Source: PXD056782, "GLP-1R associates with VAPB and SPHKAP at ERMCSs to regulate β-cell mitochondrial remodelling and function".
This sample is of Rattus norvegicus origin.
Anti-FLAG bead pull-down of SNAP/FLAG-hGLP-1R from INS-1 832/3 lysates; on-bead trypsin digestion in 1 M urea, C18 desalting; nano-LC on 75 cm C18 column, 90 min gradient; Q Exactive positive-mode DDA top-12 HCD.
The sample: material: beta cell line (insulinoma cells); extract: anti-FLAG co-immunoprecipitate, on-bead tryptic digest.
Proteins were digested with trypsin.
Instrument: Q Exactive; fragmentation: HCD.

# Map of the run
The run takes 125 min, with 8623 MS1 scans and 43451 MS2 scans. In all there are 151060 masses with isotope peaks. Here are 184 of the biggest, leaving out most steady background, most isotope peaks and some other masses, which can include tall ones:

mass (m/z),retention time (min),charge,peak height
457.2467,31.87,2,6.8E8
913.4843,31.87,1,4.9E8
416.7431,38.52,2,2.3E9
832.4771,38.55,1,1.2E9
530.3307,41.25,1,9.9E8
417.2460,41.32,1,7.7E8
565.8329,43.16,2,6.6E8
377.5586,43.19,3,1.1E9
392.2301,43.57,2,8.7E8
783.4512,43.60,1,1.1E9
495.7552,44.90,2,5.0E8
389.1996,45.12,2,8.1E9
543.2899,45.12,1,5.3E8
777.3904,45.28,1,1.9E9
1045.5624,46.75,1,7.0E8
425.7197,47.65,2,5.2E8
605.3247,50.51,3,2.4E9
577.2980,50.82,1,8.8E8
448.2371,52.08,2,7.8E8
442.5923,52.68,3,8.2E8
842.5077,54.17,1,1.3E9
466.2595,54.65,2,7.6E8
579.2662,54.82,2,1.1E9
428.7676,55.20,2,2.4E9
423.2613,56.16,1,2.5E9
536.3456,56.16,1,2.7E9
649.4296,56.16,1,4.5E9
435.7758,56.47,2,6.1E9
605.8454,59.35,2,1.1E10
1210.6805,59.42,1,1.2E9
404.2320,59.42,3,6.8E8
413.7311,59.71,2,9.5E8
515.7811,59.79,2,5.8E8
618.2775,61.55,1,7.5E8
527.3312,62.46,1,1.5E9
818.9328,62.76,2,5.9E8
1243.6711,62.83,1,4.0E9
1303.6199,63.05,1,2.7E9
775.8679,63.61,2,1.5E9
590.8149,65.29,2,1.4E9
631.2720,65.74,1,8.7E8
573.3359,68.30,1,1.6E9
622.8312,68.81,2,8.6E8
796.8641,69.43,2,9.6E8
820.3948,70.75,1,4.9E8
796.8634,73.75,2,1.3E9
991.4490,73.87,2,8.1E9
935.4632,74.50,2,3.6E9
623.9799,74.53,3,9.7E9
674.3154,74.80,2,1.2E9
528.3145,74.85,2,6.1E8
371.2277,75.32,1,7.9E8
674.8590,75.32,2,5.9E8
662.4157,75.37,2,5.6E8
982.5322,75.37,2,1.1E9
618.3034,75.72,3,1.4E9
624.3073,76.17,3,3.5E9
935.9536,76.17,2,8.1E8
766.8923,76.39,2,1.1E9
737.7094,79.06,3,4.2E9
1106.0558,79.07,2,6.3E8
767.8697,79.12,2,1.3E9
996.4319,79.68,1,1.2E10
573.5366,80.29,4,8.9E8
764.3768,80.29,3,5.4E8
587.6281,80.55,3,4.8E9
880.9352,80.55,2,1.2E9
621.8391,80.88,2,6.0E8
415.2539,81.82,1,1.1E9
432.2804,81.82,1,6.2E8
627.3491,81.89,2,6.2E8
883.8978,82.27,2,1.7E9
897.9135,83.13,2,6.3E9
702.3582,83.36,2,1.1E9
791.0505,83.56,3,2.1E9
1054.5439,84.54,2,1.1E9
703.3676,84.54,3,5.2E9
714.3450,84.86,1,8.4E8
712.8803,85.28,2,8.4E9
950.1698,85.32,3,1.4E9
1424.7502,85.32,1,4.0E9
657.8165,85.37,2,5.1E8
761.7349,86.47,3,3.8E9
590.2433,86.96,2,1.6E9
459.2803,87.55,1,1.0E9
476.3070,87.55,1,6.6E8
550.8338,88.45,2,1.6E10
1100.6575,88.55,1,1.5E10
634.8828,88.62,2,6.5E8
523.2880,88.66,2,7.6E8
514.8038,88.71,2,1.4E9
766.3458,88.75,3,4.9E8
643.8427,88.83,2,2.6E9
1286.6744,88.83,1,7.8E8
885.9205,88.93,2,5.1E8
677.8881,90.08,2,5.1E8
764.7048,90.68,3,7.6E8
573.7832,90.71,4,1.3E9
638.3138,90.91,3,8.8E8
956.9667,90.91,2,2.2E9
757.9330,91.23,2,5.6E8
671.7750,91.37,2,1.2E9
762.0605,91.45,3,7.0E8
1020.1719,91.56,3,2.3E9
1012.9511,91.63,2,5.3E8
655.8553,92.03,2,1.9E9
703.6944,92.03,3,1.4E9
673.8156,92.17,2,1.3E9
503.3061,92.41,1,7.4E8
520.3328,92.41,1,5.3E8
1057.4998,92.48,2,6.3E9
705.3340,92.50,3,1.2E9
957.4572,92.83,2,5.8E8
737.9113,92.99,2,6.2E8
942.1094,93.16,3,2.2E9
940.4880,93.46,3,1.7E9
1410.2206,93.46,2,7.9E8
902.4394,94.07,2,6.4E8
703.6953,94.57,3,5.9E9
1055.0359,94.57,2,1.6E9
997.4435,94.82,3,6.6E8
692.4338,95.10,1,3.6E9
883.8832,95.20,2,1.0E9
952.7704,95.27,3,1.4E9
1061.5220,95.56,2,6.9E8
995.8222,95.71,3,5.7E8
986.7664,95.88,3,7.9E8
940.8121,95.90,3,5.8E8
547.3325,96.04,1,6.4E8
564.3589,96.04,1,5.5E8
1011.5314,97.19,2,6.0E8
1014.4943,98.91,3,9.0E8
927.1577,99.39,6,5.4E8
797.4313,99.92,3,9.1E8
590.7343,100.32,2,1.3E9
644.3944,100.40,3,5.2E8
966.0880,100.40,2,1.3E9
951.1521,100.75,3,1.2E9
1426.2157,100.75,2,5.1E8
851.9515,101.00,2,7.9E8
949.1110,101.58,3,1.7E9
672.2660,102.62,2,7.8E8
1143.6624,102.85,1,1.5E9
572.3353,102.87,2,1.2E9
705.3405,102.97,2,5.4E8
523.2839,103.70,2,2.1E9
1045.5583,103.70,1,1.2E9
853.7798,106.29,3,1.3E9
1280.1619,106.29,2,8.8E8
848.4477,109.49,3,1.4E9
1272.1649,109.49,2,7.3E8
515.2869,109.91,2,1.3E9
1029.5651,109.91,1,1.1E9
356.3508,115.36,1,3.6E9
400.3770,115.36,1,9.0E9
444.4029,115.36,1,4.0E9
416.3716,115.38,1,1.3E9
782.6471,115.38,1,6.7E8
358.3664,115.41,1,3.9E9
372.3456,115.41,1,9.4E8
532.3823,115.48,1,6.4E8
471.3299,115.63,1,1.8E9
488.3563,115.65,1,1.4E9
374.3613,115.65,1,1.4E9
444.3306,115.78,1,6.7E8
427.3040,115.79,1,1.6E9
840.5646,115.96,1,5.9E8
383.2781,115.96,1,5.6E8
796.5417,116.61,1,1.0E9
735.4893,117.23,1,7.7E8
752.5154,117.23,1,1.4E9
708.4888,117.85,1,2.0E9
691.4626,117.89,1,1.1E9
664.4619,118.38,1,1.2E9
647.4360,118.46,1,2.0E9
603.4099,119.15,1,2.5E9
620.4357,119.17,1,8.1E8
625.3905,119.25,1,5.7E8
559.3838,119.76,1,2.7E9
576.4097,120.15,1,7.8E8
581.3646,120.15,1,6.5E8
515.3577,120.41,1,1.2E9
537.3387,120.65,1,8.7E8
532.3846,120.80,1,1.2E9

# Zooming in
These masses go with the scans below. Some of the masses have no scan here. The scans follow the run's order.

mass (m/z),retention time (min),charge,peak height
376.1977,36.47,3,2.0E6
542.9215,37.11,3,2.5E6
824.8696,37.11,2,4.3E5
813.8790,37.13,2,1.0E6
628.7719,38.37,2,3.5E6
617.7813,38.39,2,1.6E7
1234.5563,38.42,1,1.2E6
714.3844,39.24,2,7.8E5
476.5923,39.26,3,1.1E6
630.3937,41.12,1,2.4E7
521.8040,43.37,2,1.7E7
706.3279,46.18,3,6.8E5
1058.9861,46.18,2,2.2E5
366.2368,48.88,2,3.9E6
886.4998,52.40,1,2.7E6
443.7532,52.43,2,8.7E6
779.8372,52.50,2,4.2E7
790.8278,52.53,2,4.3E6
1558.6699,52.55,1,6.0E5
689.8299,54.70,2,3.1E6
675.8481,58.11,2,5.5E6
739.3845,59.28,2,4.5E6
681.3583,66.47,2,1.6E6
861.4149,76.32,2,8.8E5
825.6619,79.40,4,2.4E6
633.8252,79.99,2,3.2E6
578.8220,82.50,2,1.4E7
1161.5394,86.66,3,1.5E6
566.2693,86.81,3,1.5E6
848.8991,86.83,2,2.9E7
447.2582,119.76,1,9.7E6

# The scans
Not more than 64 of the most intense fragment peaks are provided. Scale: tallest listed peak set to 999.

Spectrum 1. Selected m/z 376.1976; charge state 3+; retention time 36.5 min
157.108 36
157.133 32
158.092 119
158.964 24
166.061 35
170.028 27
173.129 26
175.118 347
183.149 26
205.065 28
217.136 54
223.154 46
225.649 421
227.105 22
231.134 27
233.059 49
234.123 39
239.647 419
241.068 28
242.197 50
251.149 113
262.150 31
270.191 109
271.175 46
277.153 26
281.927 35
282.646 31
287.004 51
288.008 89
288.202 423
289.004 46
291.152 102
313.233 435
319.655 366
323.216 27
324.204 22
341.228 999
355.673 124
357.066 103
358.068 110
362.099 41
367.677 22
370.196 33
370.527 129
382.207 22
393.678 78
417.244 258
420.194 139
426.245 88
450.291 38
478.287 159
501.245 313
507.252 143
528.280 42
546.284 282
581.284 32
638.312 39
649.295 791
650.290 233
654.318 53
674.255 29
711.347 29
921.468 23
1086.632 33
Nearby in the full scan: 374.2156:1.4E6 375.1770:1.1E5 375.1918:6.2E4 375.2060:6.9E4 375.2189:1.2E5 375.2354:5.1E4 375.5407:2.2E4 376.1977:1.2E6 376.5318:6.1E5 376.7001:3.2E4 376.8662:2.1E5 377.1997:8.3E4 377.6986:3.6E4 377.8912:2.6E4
Best candidate: RLAHCEELR [confident]
Marked peaks:
175.118: y1
288.202: y2
417.244: y3
546.284: y4
649.295: y5
393.678: y6++
270.191: b2
341.228: b3
478.287: b4
239.647: b4++
291.152: b5++
355.673: b6++
420.194: b7++
157.108: y1-H2O
158.092: y1-NH3
271.175: y2-NH3
528.280: y4-H2O
323.216: b3-H2O
324.204: b3-NH3
231.134: b4-NH3++
242.197: a2
313.233: a3
450.291: a4
370.196: precursor-H2O+++
205.065: int CE-CO
233.059: int CE
362.099: int CEE

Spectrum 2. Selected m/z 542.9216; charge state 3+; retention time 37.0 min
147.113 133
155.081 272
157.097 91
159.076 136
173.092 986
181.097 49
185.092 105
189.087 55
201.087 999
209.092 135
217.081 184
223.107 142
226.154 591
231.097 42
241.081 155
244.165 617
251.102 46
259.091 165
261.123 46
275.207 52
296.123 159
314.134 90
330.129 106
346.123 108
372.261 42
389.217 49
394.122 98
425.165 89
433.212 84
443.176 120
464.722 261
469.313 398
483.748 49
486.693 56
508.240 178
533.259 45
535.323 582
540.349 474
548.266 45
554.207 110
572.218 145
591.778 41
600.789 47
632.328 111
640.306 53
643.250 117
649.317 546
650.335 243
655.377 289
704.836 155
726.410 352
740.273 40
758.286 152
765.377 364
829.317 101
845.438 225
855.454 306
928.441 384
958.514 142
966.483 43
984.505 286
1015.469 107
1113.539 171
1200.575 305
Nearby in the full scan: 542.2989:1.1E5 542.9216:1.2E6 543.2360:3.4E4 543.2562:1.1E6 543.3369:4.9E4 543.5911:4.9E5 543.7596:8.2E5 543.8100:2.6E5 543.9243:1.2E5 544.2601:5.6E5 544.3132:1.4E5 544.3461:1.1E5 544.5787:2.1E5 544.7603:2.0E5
Best candidate: AEEPSEEEADAPKPK [confident]
Marked peaks:
147.113: y1
244.165: y2
372.261: y3
469.313: y4
540.349: y5
655.377: y6
726.410: y7
855.454: y8
984.505: y9
1113.539: y10
1200.575: y11
600.789: y11++
649.317: y12++
433.212: y12+++
201.087: b2
330.129: b3
643.250: b6
226.154: y2-H2O
966.483: y9-H2O
483.748: y9-H2O++
548.266: y10-H2O++
640.306: y12-H2O++
704.836: y13-H2O++
173.092: a2
157.097: int PS-CO
185.092: int PS
189.087: int SE-CO
217.081: int SE
231.097: int EE-CO
241.081: int EE-H2O
259.091: int EE
296.123: int EPS-H2O
314.134: int EPS
346.123: int SEE
443.176: int EEPS
572.218: int PSEEE

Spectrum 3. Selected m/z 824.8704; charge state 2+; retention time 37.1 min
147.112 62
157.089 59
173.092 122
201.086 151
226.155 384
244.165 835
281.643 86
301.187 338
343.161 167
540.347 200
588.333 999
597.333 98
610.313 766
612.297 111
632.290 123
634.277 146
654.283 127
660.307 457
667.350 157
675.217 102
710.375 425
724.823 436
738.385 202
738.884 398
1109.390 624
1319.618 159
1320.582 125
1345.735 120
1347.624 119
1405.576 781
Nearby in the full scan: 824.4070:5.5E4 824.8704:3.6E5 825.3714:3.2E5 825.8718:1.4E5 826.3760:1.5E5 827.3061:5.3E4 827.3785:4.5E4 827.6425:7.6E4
Best candidate: AEEPSEEEADAPKPK plus a sodium ion in place of a proton (+21.982 Da), site not determined [tentative]
Marked peaks:
147.112: y1
244.165: y2
540.347: y5
1319.618: y12
660.307: y12++
724.823: y13++
201.086: b2
1109.390: b10
1405.576: b13
226.155: y2-H2O
173.092: a2

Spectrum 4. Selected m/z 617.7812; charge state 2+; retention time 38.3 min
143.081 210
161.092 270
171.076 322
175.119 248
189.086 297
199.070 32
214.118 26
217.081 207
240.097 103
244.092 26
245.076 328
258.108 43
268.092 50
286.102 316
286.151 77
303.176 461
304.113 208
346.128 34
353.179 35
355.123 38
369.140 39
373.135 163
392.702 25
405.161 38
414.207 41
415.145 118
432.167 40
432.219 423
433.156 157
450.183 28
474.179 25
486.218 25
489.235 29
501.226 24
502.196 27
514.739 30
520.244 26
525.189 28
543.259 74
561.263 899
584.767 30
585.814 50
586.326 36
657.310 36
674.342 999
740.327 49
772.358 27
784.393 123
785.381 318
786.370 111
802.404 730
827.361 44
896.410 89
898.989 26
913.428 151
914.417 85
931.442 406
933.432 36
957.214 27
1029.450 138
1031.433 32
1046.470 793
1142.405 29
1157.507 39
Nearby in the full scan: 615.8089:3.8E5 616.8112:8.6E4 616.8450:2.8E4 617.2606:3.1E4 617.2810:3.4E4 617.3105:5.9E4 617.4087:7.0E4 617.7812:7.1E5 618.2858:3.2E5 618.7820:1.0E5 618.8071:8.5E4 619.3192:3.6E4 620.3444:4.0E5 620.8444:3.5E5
Best candidate: STDEQLEEQR [confident]
Marked peaks:
175.119: y1
303.176: y2
432.219: y3
561.263: y4
674.342: y5
802.404: y6
931.442: y7
1046.470: y8
189.086: b2
304.113: b3
433.156: b4
286.151: y2-NH3
414.207: y3-H2O
784.393: y6-H2O
785.381: y6-NH3
392.702: y6-H2O++
913.428: y7-H2O
914.417: y7-NH3
1029.450: y8-NH3
514.739: y8-H2O++
171.076: b2-H2O
286.102: b3-H2O
415.145: b4-H2O
161.092: a2
405.161: a4
199.070: int TD-H2O
217.081: int TD
240.097: int EQ-H2O
245.076: int DE
258.108: int EQ
355.123: int DEQ-H2O
373.135: int DEQ
474.179: int TDEQ
486.218: int DEQL

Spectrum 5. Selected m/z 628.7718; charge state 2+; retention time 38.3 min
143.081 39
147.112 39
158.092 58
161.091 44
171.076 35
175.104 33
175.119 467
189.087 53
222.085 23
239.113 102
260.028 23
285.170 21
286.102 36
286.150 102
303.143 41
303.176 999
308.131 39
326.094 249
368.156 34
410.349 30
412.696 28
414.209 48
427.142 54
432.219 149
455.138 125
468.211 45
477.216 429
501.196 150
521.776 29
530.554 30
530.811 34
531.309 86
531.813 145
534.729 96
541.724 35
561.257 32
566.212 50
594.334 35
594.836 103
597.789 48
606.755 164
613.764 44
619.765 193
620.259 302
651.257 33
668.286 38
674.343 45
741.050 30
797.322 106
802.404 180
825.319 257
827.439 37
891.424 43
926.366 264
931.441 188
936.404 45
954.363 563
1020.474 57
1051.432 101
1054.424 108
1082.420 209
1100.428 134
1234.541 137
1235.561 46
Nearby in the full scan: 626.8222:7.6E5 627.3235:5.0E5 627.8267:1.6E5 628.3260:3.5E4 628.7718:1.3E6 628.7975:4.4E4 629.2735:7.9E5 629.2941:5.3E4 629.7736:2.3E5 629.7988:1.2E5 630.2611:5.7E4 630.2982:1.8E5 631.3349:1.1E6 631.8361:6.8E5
Against scan 4, the neutral mass is about 21.98 Da heavier. Shared peaks include that scan's b2, y1, y2, y3, y4, y5, y6 and y7. Shifted by that mass: scan 4's b3 to 326.094, b4 to 455.138.
Best candidate: STDEQLEEQR, carrying a sodium ion in place of a proton (+21.982 Da) at an undetermined site [fairly confident]
Marked peaks:
175.119: y1
303.176: y2
432.219: y3
561.257: y4
674.343: y5
802.404: y6
931.441: y7
534.729: y8++
189.087: b2
326.094: b3
455.138: b4
825.319: b7
954.363: b8
1082.420: b9
158.092: y1-NH3
286.150: y2-NH3
414.209: y3-H2O
1051.432: y8-NH3
171.076: b2-H2O
161.091: a2
427.142: a4
797.322: a7
926.366: a8
1054.424: a9
619.765: precursor-H2O++
620.259: precursor-NH3++

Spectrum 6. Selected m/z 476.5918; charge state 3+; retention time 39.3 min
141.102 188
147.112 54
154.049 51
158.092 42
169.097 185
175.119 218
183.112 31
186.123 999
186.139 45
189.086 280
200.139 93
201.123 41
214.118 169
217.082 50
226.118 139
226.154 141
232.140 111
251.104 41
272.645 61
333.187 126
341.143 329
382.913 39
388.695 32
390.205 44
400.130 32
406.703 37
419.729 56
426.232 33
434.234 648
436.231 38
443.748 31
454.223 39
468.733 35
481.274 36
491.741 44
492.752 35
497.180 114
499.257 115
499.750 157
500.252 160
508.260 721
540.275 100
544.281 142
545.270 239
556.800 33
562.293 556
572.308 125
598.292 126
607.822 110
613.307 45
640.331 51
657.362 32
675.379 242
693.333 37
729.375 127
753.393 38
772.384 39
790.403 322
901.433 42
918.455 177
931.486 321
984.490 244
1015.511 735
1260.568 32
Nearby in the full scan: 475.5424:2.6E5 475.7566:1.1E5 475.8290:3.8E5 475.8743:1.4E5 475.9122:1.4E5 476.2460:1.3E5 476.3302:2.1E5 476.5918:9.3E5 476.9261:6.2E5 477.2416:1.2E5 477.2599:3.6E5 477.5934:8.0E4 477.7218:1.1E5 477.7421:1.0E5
Best candidate: NVAKPQDLQTTGR [confident]
Marked peaks:
175.119: y1
232.140: y2
333.187: y3
434.234: y4
562.293: y5
675.379: y6
790.403: y7
918.455: y8
1015.511: y9
508.260: y9++
572.308: y10++
607.822: y11++
657.362: y12++
214.118: b2
753.393: b7
158.092: y1-NH3
544.281: y5-H2O
545.270: y5-NH3
272.645: y5-H2O++
772.384: y7-H2O
901.433: y8-NH3
499.257: y9-H2O++
499.750: y9-NH3++
186.123: a2
200.139: int AK
226.118: int PQ
226.154: int KP
341.143: int PQD
500.252: y9-NH3++ isotope

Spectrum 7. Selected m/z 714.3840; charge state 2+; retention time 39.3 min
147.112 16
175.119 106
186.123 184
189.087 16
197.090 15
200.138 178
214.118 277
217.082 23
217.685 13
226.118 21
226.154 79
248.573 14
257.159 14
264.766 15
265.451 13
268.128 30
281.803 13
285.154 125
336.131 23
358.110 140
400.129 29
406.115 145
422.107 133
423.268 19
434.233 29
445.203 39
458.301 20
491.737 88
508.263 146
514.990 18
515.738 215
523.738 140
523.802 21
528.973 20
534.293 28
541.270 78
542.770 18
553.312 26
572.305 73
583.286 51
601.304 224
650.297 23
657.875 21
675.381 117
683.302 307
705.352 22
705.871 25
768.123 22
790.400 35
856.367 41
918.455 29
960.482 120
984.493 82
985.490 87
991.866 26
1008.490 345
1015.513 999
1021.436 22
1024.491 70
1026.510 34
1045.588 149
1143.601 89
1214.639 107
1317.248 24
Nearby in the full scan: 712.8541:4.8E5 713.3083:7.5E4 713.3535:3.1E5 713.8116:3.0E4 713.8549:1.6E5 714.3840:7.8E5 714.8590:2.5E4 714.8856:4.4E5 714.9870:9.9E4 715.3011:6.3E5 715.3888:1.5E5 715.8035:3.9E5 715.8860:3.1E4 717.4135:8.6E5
The same neutral mass as scan 6, in a different charge state and at about the same time. The peaks in common include scan 6's y1, y4, y6, y7, y8, y9, y9++ and y10++.
Best candidate: NVAKPQDLQTTGR [confident]
Marked peaks:
175.119: y1
434.233: y4
675.381: y6
790.400: y7
918.455: y8
1015.513: y9
508.263: y9++
1143.601: y10
572.305: y10++
1214.639: y11
214.118: b2
285.154: b3
197.090: b2-NH3
268.128: b3-NH3
186.123: a2
257.159: a3
705.871: precursor-NH3++
200.138: int AK
226.118: int PQ
226.154: int KP

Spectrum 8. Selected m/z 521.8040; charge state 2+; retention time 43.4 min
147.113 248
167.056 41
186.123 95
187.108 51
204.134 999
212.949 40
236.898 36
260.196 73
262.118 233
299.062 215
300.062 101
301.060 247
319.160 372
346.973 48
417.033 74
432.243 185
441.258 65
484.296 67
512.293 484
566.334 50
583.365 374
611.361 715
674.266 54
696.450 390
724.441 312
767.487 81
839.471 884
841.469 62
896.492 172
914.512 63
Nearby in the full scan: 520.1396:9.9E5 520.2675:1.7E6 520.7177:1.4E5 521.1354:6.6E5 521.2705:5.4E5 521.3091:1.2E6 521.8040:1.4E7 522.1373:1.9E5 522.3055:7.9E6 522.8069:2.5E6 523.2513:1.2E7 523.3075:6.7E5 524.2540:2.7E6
Best candidate: RGAGVAVLDGK [confident]
Marked peaks:
147.113: y1
204.134: y2
319.160: y3
432.243: y4
441.258: b5
512.293: b6
611.361: b7
724.441: b8
839.471: b9
896.492: b10
186.123: y2-H2O
187.108: y2-NH3
484.296: a6
583.365: a7
696.450: a8

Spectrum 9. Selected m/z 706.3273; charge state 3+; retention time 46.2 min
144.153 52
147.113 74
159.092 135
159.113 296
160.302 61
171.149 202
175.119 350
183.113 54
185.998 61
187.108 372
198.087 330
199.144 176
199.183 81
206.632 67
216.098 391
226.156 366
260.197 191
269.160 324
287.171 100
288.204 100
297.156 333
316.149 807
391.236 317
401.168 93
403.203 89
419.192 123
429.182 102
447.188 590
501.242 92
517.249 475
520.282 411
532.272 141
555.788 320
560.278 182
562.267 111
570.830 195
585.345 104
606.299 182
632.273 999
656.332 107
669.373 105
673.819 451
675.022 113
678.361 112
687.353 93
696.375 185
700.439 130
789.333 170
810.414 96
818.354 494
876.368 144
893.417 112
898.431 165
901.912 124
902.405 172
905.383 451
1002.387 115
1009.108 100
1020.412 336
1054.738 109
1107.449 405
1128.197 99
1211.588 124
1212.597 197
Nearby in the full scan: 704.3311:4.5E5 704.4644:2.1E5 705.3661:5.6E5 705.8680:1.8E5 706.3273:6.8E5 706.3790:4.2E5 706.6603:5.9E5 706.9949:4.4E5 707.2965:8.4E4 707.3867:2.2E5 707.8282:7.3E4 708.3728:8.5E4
Best candidate: GASVPKPTGSQSDSWDNNNR [confident]
Marked peaks:
175.119: y1
403.203: y3
517.249: y4
632.273: y5
818.354: y6
905.383: y7
1020.412: y8
1107.449: y9
789.333: y14++
901.912: y16++
216.098: b3
1212.597: b13
401.168: y6-NH3++
198.087: b3-H2O
297.156: b4-H2O
159.092: Imm-W

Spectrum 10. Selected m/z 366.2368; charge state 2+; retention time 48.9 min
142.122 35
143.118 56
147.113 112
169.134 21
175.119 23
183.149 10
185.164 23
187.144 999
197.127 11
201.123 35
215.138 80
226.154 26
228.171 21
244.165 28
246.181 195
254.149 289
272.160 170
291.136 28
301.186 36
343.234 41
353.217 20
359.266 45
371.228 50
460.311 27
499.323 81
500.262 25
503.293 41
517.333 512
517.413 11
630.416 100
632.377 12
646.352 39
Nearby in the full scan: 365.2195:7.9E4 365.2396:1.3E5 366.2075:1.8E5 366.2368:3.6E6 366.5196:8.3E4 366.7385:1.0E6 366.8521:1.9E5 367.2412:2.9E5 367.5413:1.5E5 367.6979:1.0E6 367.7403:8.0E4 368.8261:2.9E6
Best candidate: TLGTIVK [tentative]; else TIGVITK [tentative]
More than one sequence is compatible with the scan.
Marked peaks, assuming the first:
147.113: y1
246.181: y2
359.266: y3
460.311: y4
517.333: y5
630.416: y6
215.138: b2
272.160: b3
228.171: y2-H2O
499.323: y5-H2O
197.127: b2-H2O
254.149: b3-H2O
187.144: a2
244.165: a3
371.228: int GTIV

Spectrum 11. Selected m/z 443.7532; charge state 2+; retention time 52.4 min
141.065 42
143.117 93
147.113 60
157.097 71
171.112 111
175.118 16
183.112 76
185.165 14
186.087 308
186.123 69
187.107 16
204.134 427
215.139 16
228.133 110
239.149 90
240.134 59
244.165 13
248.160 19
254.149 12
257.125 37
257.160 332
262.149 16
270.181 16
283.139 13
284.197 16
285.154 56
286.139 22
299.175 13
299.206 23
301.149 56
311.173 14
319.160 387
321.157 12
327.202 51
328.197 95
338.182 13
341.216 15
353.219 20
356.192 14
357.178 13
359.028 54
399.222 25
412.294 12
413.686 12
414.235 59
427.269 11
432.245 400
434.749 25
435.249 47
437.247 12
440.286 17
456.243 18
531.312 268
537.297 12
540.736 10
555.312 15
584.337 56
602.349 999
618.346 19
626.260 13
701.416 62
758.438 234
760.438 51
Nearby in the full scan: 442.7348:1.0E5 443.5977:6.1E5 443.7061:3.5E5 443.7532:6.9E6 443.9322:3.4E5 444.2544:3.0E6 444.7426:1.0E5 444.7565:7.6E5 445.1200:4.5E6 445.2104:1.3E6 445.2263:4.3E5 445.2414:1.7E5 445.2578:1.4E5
Against scan 8, this peptide measures about 156.10 Da lighter. The peaks in common include that scan's y1, y2, y3 and y4. Moved by the same mass: that scan's b5 to 285.154 (b4 here), b6 to 356.192 (b5 here).
Best candidate: GAGVAVLDGK [confident]
Marked peaks:
147.113: y1
204.134: y2
319.160: y3
432.245: y4
531.312: y5
602.349: y6
701.416: y7
758.438: y8
186.087: b3
285.154: b4
356.192: b5
186.123: y2-H2O
187.107: y2-NH3
301.149: y3-H2O
414.235: y4-H2O
584.337: y6-H2O
338.182: b5-H2O
437.247: b6-H2O
257.160: a4
328.197: a5
434.749: precursor-H2O++
143.117: int VA-CO
157.097: int GV
171.112: int VA
228.133: int AGV
270.181: int VAV
284.197: int AVL
286.139: int LDG
327.202: int GVAV
399.222: int AVLD

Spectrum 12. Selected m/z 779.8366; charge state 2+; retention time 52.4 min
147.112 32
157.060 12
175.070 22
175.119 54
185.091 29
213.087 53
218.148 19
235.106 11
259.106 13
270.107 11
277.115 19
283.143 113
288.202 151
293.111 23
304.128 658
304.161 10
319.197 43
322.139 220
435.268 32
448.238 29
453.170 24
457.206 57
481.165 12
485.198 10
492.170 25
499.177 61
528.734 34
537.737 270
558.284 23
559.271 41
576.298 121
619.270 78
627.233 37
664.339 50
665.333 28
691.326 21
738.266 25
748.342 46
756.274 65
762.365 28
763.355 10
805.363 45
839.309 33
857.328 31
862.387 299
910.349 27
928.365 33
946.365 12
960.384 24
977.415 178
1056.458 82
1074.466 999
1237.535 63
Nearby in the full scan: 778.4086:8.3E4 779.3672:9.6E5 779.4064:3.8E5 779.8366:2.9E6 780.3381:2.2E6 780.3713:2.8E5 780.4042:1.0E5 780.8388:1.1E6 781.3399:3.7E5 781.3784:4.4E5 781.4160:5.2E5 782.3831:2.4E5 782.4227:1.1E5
Best candidate: SSFYPDGGGDQETAK [confident]
Marked peaks:
147.112: y1
218.148: y2
319.197: y3
448.238: y4
576.298: y5
691.326: y6
748.342: y7
805.363: y8
862.387: y9
977.415: y10
1074.466: y11
537.737: y11++
1237.535: y12
619.270: y12++
175.070: b2
322.139: b3
485.198: b4
558.284: y5-H2O
559.271: y5-NH3
960.384: y10-NH3
1056.458: y11-H2O
528.734: y11-H2O++
157.060: b2-H2O
304.128: b3-H2O
457.206: a4
185.091: int PD-CO
213.087: int PD
235.106: int SF
270.107: int PDG
499.177: int PDGGGD

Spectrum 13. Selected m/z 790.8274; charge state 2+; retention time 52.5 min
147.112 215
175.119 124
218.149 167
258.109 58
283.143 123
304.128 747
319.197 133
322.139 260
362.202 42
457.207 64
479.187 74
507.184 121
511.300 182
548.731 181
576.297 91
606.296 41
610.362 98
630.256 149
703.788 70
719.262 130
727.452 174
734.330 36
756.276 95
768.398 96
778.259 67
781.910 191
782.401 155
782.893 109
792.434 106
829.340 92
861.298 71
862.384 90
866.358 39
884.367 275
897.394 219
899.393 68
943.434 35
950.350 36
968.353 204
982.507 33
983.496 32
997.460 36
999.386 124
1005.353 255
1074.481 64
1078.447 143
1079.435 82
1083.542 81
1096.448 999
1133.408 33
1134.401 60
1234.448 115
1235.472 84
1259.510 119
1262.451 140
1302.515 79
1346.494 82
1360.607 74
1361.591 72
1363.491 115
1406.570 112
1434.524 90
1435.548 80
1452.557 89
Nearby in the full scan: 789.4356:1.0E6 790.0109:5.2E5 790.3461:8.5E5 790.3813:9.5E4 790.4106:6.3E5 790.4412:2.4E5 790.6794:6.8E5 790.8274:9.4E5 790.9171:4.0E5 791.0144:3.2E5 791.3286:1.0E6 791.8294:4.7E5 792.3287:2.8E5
Compared with scan 12, this peptide measures about 21.98 Da heavier. The peaks in common include scan 12's b3, y1, y2, y3 and y5. Shifted by that mass, divided by the ion's charge: that scan's y9 to 884.367, y10 to 999.386, y11 to 1096.448, y11++ to 548.731, y12 to 1259.510.
Best candidate: SSFYPDGGGDQETAK with a sodium ion in place of a proton (+21.982 Da) (unlocalised) [fairly confident]
Marked peaks:
147.112: y1
218.149: y2
319.197: y3
576.297: y5
884.367: y9
999.386: y10
1096.448: y11
548.731: y11++
1259.510: y12
630.256: y12++
1406.570: y13
703.788: y13++
322.139: b3
1005.353: b10
1133.408: b11
1262.451: b12
1363.491: b13
1434.524: b14
866.358: y9-H2O
1078.447: y11-H2O
1079.435: y11-NH3
304.128: b3-H2O
258.109: int QE

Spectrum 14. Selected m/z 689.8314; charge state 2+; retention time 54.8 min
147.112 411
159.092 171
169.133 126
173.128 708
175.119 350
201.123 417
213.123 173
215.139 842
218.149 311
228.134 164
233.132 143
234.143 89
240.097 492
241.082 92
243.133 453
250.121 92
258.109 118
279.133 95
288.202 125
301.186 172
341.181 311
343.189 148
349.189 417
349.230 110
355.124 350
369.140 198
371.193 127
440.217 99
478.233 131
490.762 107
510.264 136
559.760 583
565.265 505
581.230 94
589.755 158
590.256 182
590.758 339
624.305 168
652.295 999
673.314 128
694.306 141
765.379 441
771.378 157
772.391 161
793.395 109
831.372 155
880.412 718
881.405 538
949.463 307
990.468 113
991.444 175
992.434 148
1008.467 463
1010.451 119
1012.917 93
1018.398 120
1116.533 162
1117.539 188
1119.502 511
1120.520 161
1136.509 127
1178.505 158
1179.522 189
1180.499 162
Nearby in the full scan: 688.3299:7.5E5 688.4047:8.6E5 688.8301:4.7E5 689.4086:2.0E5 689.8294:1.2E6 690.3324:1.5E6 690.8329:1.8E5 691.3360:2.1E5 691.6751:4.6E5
Best candidate: LEQQDLSSEMAK [confident]
Marked peaks:
147.112: y1
218.149: y2
349.189: y3
478.233: y4
565.265: y5
652.295: y6
765.379: y7
880.412: y8
1008.467: y9
243.133: b2
371.193: b3
201.123: y2-NH3
991.444: y9-NH3
1119.502: y10-NH3
559.760: y10-H2O++
215.139: a2
240.097: int EQ-H2O
258.109: int EQ

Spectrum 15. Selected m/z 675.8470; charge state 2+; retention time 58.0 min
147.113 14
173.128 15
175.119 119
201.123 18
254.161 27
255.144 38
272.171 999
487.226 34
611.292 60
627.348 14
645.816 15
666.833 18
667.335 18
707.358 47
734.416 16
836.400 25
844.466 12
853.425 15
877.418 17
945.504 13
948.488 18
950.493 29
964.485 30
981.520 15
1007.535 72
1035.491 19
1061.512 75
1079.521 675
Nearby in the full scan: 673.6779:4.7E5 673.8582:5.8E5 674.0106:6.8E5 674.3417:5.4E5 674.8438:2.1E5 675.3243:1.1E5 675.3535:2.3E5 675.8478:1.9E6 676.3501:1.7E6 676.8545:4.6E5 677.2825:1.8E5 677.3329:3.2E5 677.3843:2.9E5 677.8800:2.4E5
Best candidate: ELLTLDEKDPR with a sodium ion in place of a proton (+21.982 Da) (unlocalised) [fairly confident]
Marked peaks:
175.119: y1
272.171: y2
707.358: b6
836.400: b7
1079.521: b9
254.161: y2-H2O
255.144: y2-NH3
1061.512: b9-H2O
667.335: precursor-NH3++

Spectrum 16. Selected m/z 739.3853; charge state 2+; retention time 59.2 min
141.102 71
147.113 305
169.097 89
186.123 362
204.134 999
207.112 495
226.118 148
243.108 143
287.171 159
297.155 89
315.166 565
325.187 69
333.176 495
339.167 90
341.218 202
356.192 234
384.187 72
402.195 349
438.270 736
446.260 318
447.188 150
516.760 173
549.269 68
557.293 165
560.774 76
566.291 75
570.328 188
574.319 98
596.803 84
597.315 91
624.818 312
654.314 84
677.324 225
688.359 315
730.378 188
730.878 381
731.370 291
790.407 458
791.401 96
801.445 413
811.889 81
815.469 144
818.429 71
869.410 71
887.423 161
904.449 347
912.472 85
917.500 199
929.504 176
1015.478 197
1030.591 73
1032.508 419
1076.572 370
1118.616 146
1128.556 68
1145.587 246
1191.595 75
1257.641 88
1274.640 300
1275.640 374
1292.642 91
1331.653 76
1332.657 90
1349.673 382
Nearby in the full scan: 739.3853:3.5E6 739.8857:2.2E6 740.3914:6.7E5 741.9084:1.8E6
Best candidate: KGTDFQLNQLQ(+0.98)GK [confident]
Marked peaks:
147.113: y1
204.134: y2
333.176: y3
446.260: y4
574.319: y5
688.359: y6
801.445: y7
929.504: y8
1076.572: y9
1191.595: y10
1292.642: y11
1349.673: y12
186.123: b2
287.171: b3
402.195: b4
549.269: b5
677.324: b6
339.167: b6++
790.407: b7
904.449: b8
1032.508: b9
516.760: b9++
1145.587: b10
1274.640: b11
1331.653: b12
315.166: y3-H2O
557.293: y5-NH3
912.472: y8-NH3
169.097: b2-NH3
384.187: b4-H2O
887.423: b8-NH3
1015.478: b9-NH3
1128.556: b10-NH3
730.378: precursor-H2O++
730.878: precursor-NH3++
243.108: int NQ
356.192: int QLN
1275.640: b11 isotope
1332.657: b12 isotope

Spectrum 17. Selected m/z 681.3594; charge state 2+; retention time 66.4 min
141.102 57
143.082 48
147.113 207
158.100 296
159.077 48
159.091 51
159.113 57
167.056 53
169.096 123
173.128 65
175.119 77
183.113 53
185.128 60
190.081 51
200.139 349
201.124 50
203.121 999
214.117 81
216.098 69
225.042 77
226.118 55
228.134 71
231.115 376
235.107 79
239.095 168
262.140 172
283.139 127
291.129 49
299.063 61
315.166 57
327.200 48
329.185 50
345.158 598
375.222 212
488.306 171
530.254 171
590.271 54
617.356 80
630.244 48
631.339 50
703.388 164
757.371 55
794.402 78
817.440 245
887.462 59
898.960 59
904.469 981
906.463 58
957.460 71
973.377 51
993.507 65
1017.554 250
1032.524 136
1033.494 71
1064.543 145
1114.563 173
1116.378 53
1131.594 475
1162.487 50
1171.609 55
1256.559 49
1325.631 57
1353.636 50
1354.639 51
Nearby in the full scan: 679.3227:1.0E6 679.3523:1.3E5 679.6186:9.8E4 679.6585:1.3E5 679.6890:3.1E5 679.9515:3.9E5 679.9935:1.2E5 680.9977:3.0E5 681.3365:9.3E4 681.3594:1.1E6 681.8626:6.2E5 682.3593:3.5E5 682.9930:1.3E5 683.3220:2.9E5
Best candidate: MVNISNSQILDK [confident]
Marked peaks:
147.113: y1
262.140: y2
375.222: y3
488.306: y4
817.440: y7
904.469: y8
1017.554: y9
1131.594: y10
231.115: b2
345.158: b3
1114.563: y10-NH3
203.121: a2
173.128: int IS-CO
183.113: int IS-H2O
200.139: int NI-CO
201.124: int IS
214.117: int VN
216.098: int SQ
228.134: int NI
315.166: int NIS
327.200: int VNI

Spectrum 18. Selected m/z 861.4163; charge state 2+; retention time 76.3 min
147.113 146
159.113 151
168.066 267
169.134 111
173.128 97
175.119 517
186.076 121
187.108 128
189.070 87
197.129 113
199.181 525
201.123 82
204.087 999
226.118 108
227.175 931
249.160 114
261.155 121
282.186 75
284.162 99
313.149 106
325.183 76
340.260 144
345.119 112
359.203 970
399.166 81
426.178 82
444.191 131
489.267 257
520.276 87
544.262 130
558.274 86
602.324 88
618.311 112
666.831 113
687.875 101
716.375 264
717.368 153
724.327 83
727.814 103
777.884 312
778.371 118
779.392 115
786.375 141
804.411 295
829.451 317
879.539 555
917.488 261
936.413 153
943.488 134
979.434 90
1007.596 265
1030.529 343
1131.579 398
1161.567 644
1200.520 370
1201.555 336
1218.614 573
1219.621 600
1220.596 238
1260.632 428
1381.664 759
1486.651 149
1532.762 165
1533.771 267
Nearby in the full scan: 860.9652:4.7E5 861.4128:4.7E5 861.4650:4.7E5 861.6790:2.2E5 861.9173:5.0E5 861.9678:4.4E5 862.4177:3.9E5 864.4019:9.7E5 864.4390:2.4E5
Best candidate: MGSSVVDEISVEEVNK [confident]
Marked peaks:
147.113: y1
261.155: y2
489.267: y4
618.311: y5
804.411: y7
917.488: y8
1161.567: y10
1260.632: y11
1533.771: y14
189.070: b2
345.119: b4-H2O
444.191: b5-H2O

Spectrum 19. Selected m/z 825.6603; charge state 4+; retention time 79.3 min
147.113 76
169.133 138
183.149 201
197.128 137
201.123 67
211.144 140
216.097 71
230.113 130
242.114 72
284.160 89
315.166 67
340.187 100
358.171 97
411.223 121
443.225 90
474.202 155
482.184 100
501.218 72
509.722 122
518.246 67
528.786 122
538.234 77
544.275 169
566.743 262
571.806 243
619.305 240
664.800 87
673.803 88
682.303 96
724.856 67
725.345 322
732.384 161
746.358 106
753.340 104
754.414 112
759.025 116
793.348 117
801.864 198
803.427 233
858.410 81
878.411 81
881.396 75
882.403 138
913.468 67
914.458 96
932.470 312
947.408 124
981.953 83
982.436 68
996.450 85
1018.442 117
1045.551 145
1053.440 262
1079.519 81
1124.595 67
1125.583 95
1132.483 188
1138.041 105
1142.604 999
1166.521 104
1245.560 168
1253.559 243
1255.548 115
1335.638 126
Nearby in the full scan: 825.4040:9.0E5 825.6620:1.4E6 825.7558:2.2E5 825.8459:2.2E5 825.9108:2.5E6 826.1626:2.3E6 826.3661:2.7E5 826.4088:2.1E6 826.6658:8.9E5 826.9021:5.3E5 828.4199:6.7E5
Best candidate: (+43.01)-HTHVQDGEAGGITQQIGATNVPLEAINEQTK [leaning]
Marked peaks:
147.113: y1
619.305: y5
732.384: y6
803.427: y7
932.470: y8
1045.551: y9
1142.604: y10
571.806: y10++
518.246: b4
947.408: b8
474.202: b8++
1018.442: b9
509.722: b9++
538.234: b10++
1132.483: b11
566.743: b11++
1245.560: b12
673.803: b13++
801.864: b15++
858.410: b16++
1079.519: b21++
914.458: y8-H2O
1124.595: y10-H2O
1125.583: y10-NH3
664.800: b13-H2O++
793.348: b15-NH3++
878.411: b17-NH3++
169.133: int VP-CO
183.149: int PL-CO
197.128: int VP
211.144: int PL
216.097: int TN
230.113: int TQ
315.166: int TNV
340.187: int PLE
358.171: int TQQ
411.223: int PLEA

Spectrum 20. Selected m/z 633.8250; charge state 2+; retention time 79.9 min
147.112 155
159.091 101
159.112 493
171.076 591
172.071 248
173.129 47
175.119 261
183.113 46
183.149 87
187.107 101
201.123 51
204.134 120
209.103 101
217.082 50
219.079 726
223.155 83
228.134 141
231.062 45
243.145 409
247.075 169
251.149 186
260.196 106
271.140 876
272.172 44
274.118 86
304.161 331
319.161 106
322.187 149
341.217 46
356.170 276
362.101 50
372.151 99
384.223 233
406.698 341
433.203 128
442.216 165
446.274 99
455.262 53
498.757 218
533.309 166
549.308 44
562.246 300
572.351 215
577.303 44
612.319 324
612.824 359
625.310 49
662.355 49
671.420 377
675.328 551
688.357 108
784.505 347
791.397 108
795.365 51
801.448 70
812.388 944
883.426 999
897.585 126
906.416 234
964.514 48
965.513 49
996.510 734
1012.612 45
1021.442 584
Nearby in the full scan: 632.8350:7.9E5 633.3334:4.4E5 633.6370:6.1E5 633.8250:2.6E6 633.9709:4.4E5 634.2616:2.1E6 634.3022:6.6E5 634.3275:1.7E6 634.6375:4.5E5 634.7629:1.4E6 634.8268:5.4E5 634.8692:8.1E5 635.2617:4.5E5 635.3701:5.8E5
Best candidate: (+43.01)-AGVLAHLEEER [fairly confident]
Marked peaks:
175.119: y1
304.161: y2
433.203: y3
562.246: y4
675.328: y5
812.388: y6
406.698: y6++
883.426: y7
442.216: y7++
996.510: y8
498.757: y8++
172.071: b2
271.140: b3
384.223: b4
455.262: b5
795.365: y6-NH3
243.145: a3
625.310: precursor-NH3++
209.103: int AH
223.155: int HL-CO
251.149: int HL
322.187: int LAH
341.217: int GVLA

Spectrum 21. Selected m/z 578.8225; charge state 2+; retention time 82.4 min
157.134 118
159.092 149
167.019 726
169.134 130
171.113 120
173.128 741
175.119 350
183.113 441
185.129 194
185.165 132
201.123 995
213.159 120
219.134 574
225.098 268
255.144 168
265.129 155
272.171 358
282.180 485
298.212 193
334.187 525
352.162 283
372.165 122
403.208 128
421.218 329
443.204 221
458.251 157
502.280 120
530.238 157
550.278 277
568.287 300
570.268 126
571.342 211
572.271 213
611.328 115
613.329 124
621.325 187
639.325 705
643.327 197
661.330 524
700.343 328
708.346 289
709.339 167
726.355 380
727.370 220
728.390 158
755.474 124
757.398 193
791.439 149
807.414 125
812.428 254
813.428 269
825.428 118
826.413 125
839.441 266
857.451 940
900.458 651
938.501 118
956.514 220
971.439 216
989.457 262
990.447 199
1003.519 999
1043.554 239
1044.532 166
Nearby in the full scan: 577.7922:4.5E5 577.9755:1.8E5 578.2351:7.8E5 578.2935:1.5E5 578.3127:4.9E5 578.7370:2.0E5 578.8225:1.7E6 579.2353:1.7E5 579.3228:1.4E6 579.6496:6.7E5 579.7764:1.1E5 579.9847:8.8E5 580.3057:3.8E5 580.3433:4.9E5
Best candidate: ISVPVHSFASL [confident]
Marked peaks:
219.134: y2
661.330: y6
857.451: y8
956.514: y9
1043.554: y10
201.123: b2
938.501: b9
839.441: y8-H2O
183.113: b2-H2O
282.180: b3-H2O
173.128: a2
334.187: int PVH
372.165: int HSF
421.218: int PVHS
443.204: int HSFA
568.287: int PVHSF
639.325: int PVHSFA

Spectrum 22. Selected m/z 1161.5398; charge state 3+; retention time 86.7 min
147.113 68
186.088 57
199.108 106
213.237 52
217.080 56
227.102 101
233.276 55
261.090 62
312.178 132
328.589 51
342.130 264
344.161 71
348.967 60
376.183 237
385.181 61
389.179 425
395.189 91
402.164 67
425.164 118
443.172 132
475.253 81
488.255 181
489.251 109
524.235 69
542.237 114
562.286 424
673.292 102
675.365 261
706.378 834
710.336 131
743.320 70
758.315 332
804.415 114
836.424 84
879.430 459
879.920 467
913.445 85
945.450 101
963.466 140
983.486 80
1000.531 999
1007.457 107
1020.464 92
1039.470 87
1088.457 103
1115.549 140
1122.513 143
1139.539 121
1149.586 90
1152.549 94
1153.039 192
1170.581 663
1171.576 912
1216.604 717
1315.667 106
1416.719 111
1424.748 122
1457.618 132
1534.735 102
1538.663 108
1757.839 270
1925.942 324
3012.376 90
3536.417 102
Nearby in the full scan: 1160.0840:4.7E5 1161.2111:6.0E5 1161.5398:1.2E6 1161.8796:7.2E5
Best candidate: YSTPTYTGGQSEGQVPAPEDTVTDPVELSVNDK picked at isotope +1 [fairly confident]
Marked peaks:
147.113: y1
376.183: y3
475.253: y4
562.286: y5
675.365: y6
804.415: y7
1000.531: y9
1115.549: y10
1216.604: y11
1315.667: y12
1416.719: y13
1757.839: y16
879.430: y16++
1925.942: y18
963.466: y18++
1457.618: b14
983.486: y9-NH3
1538.663: b15-H2O
342.130: int PED
395.189: int PAPE
402.164: int GQSE

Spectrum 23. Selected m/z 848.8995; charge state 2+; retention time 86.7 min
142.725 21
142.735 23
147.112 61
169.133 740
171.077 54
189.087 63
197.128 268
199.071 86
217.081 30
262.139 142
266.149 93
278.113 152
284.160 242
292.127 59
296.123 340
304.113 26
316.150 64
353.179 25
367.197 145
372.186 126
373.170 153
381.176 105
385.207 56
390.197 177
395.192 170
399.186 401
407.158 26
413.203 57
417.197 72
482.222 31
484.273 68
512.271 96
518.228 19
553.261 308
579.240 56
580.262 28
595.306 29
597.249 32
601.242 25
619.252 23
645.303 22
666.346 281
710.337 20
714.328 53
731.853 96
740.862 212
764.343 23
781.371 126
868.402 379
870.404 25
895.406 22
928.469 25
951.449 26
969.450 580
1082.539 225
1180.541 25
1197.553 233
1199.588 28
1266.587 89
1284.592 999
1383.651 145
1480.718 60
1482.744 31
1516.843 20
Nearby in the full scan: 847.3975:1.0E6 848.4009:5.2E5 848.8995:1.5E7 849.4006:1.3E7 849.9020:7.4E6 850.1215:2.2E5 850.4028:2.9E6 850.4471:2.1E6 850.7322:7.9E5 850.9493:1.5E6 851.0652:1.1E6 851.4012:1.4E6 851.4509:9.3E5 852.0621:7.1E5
Best candidate: ESPVSDLTSDLYQDK [confident]
Marked peaks:
147.112: y1
262.139: y2
390.197: y3
553.261: y4
666.346: y5
781.371: y6
868.402: y7
969.450: y8
1082.539: y9
1197.553: y10
1284.592: y11
1383.651: y12
1480.718: y13
740.862: y13++
217.081: b2
413.203: b4
372.186: y3-H2O
373.170: y3-NH3
764.343: y6-NH3
951.449: y8-H2O
1180.541: y10-NH3
1266.587: y11-H2O
731.853: y13-H2O++
199.071: b2-H2O
296.123: b3-H2O
395.192: b4-H2O
482.222: b5-H2O
597.249: b6-H2O
710.337: b7-H2O
189.087: a2
385.207: a4
169.133: int PV-CO
197.128: int PV
266.149: int SPV-H2O
284.160: int SPV
292.127: int YQ
304.113: int TSD
316.150: int SDL
399.186: int PVSD
407.158: int YQD
417.197: int SDLT
512.271: int PVSDL

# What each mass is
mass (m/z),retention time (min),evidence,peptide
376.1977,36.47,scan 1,RLAHCEELR
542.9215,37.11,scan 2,AEEPSEEEADAPKPK
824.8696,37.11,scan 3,AEEPSEEEADAPKPK with a sodium ion in place of a proton (+21.982 Da); the site is not settled (only a guess)
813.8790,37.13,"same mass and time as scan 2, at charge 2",AEEPSEEEADAPKPK
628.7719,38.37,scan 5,"STDEQLEEQR plus a sodium ion in place of a proton (+21.982 Da), site not determined"
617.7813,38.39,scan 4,STDEQLEEQR
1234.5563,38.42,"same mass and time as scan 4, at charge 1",STDEQLEEQR
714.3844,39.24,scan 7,NVAKPQDLQTTGR
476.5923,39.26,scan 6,NVAKPQDLQTTGR
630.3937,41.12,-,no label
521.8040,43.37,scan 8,RGAGVAVLDGK
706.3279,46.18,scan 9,GASVPKPTGSQSDSWDNNNR
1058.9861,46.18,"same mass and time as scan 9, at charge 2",GASVPKPTGSQSDSWDNNNR
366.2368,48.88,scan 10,TLGTIVK (uncertain)
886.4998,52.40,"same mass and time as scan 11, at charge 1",GAGVAVLDGK
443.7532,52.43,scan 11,GAGVAVLDGK
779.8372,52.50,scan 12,SSFYPDGGGDQETAK
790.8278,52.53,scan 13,SSFYPDGGGDQETAK with a sodium ion in place of a proton (+21.982 Da) (unlocalised)
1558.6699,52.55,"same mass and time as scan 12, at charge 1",SSFYPDGGGDQETAK
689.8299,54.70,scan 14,LEQQDLSSEMAK
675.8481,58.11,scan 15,"ELLTLDEKDPR, carrying a sodium ion in place of a proton (+21.982 Da) at an undetermined site"
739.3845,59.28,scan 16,KGTDFQLNQLQ(+0.98)GK
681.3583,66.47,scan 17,MVNISNSQILDK
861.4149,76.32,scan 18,MGSSVVDEISVEEVNK
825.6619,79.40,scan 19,(+43.01)-HTHVQDGEAGGITQQIGATNVPLEAINEQTK (uncertain)
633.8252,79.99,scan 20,(+43.01)-AGVLAHLEEER
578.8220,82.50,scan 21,ISVPVHSFASL
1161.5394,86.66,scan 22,YSTPTYTGGQSEGQVPAPEDTVTDPVELSVNDK picked at isotope +1
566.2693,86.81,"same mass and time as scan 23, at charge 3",ESPVSDLTSDLYQDK
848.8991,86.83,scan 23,ESPVSDLTSDLYQDK
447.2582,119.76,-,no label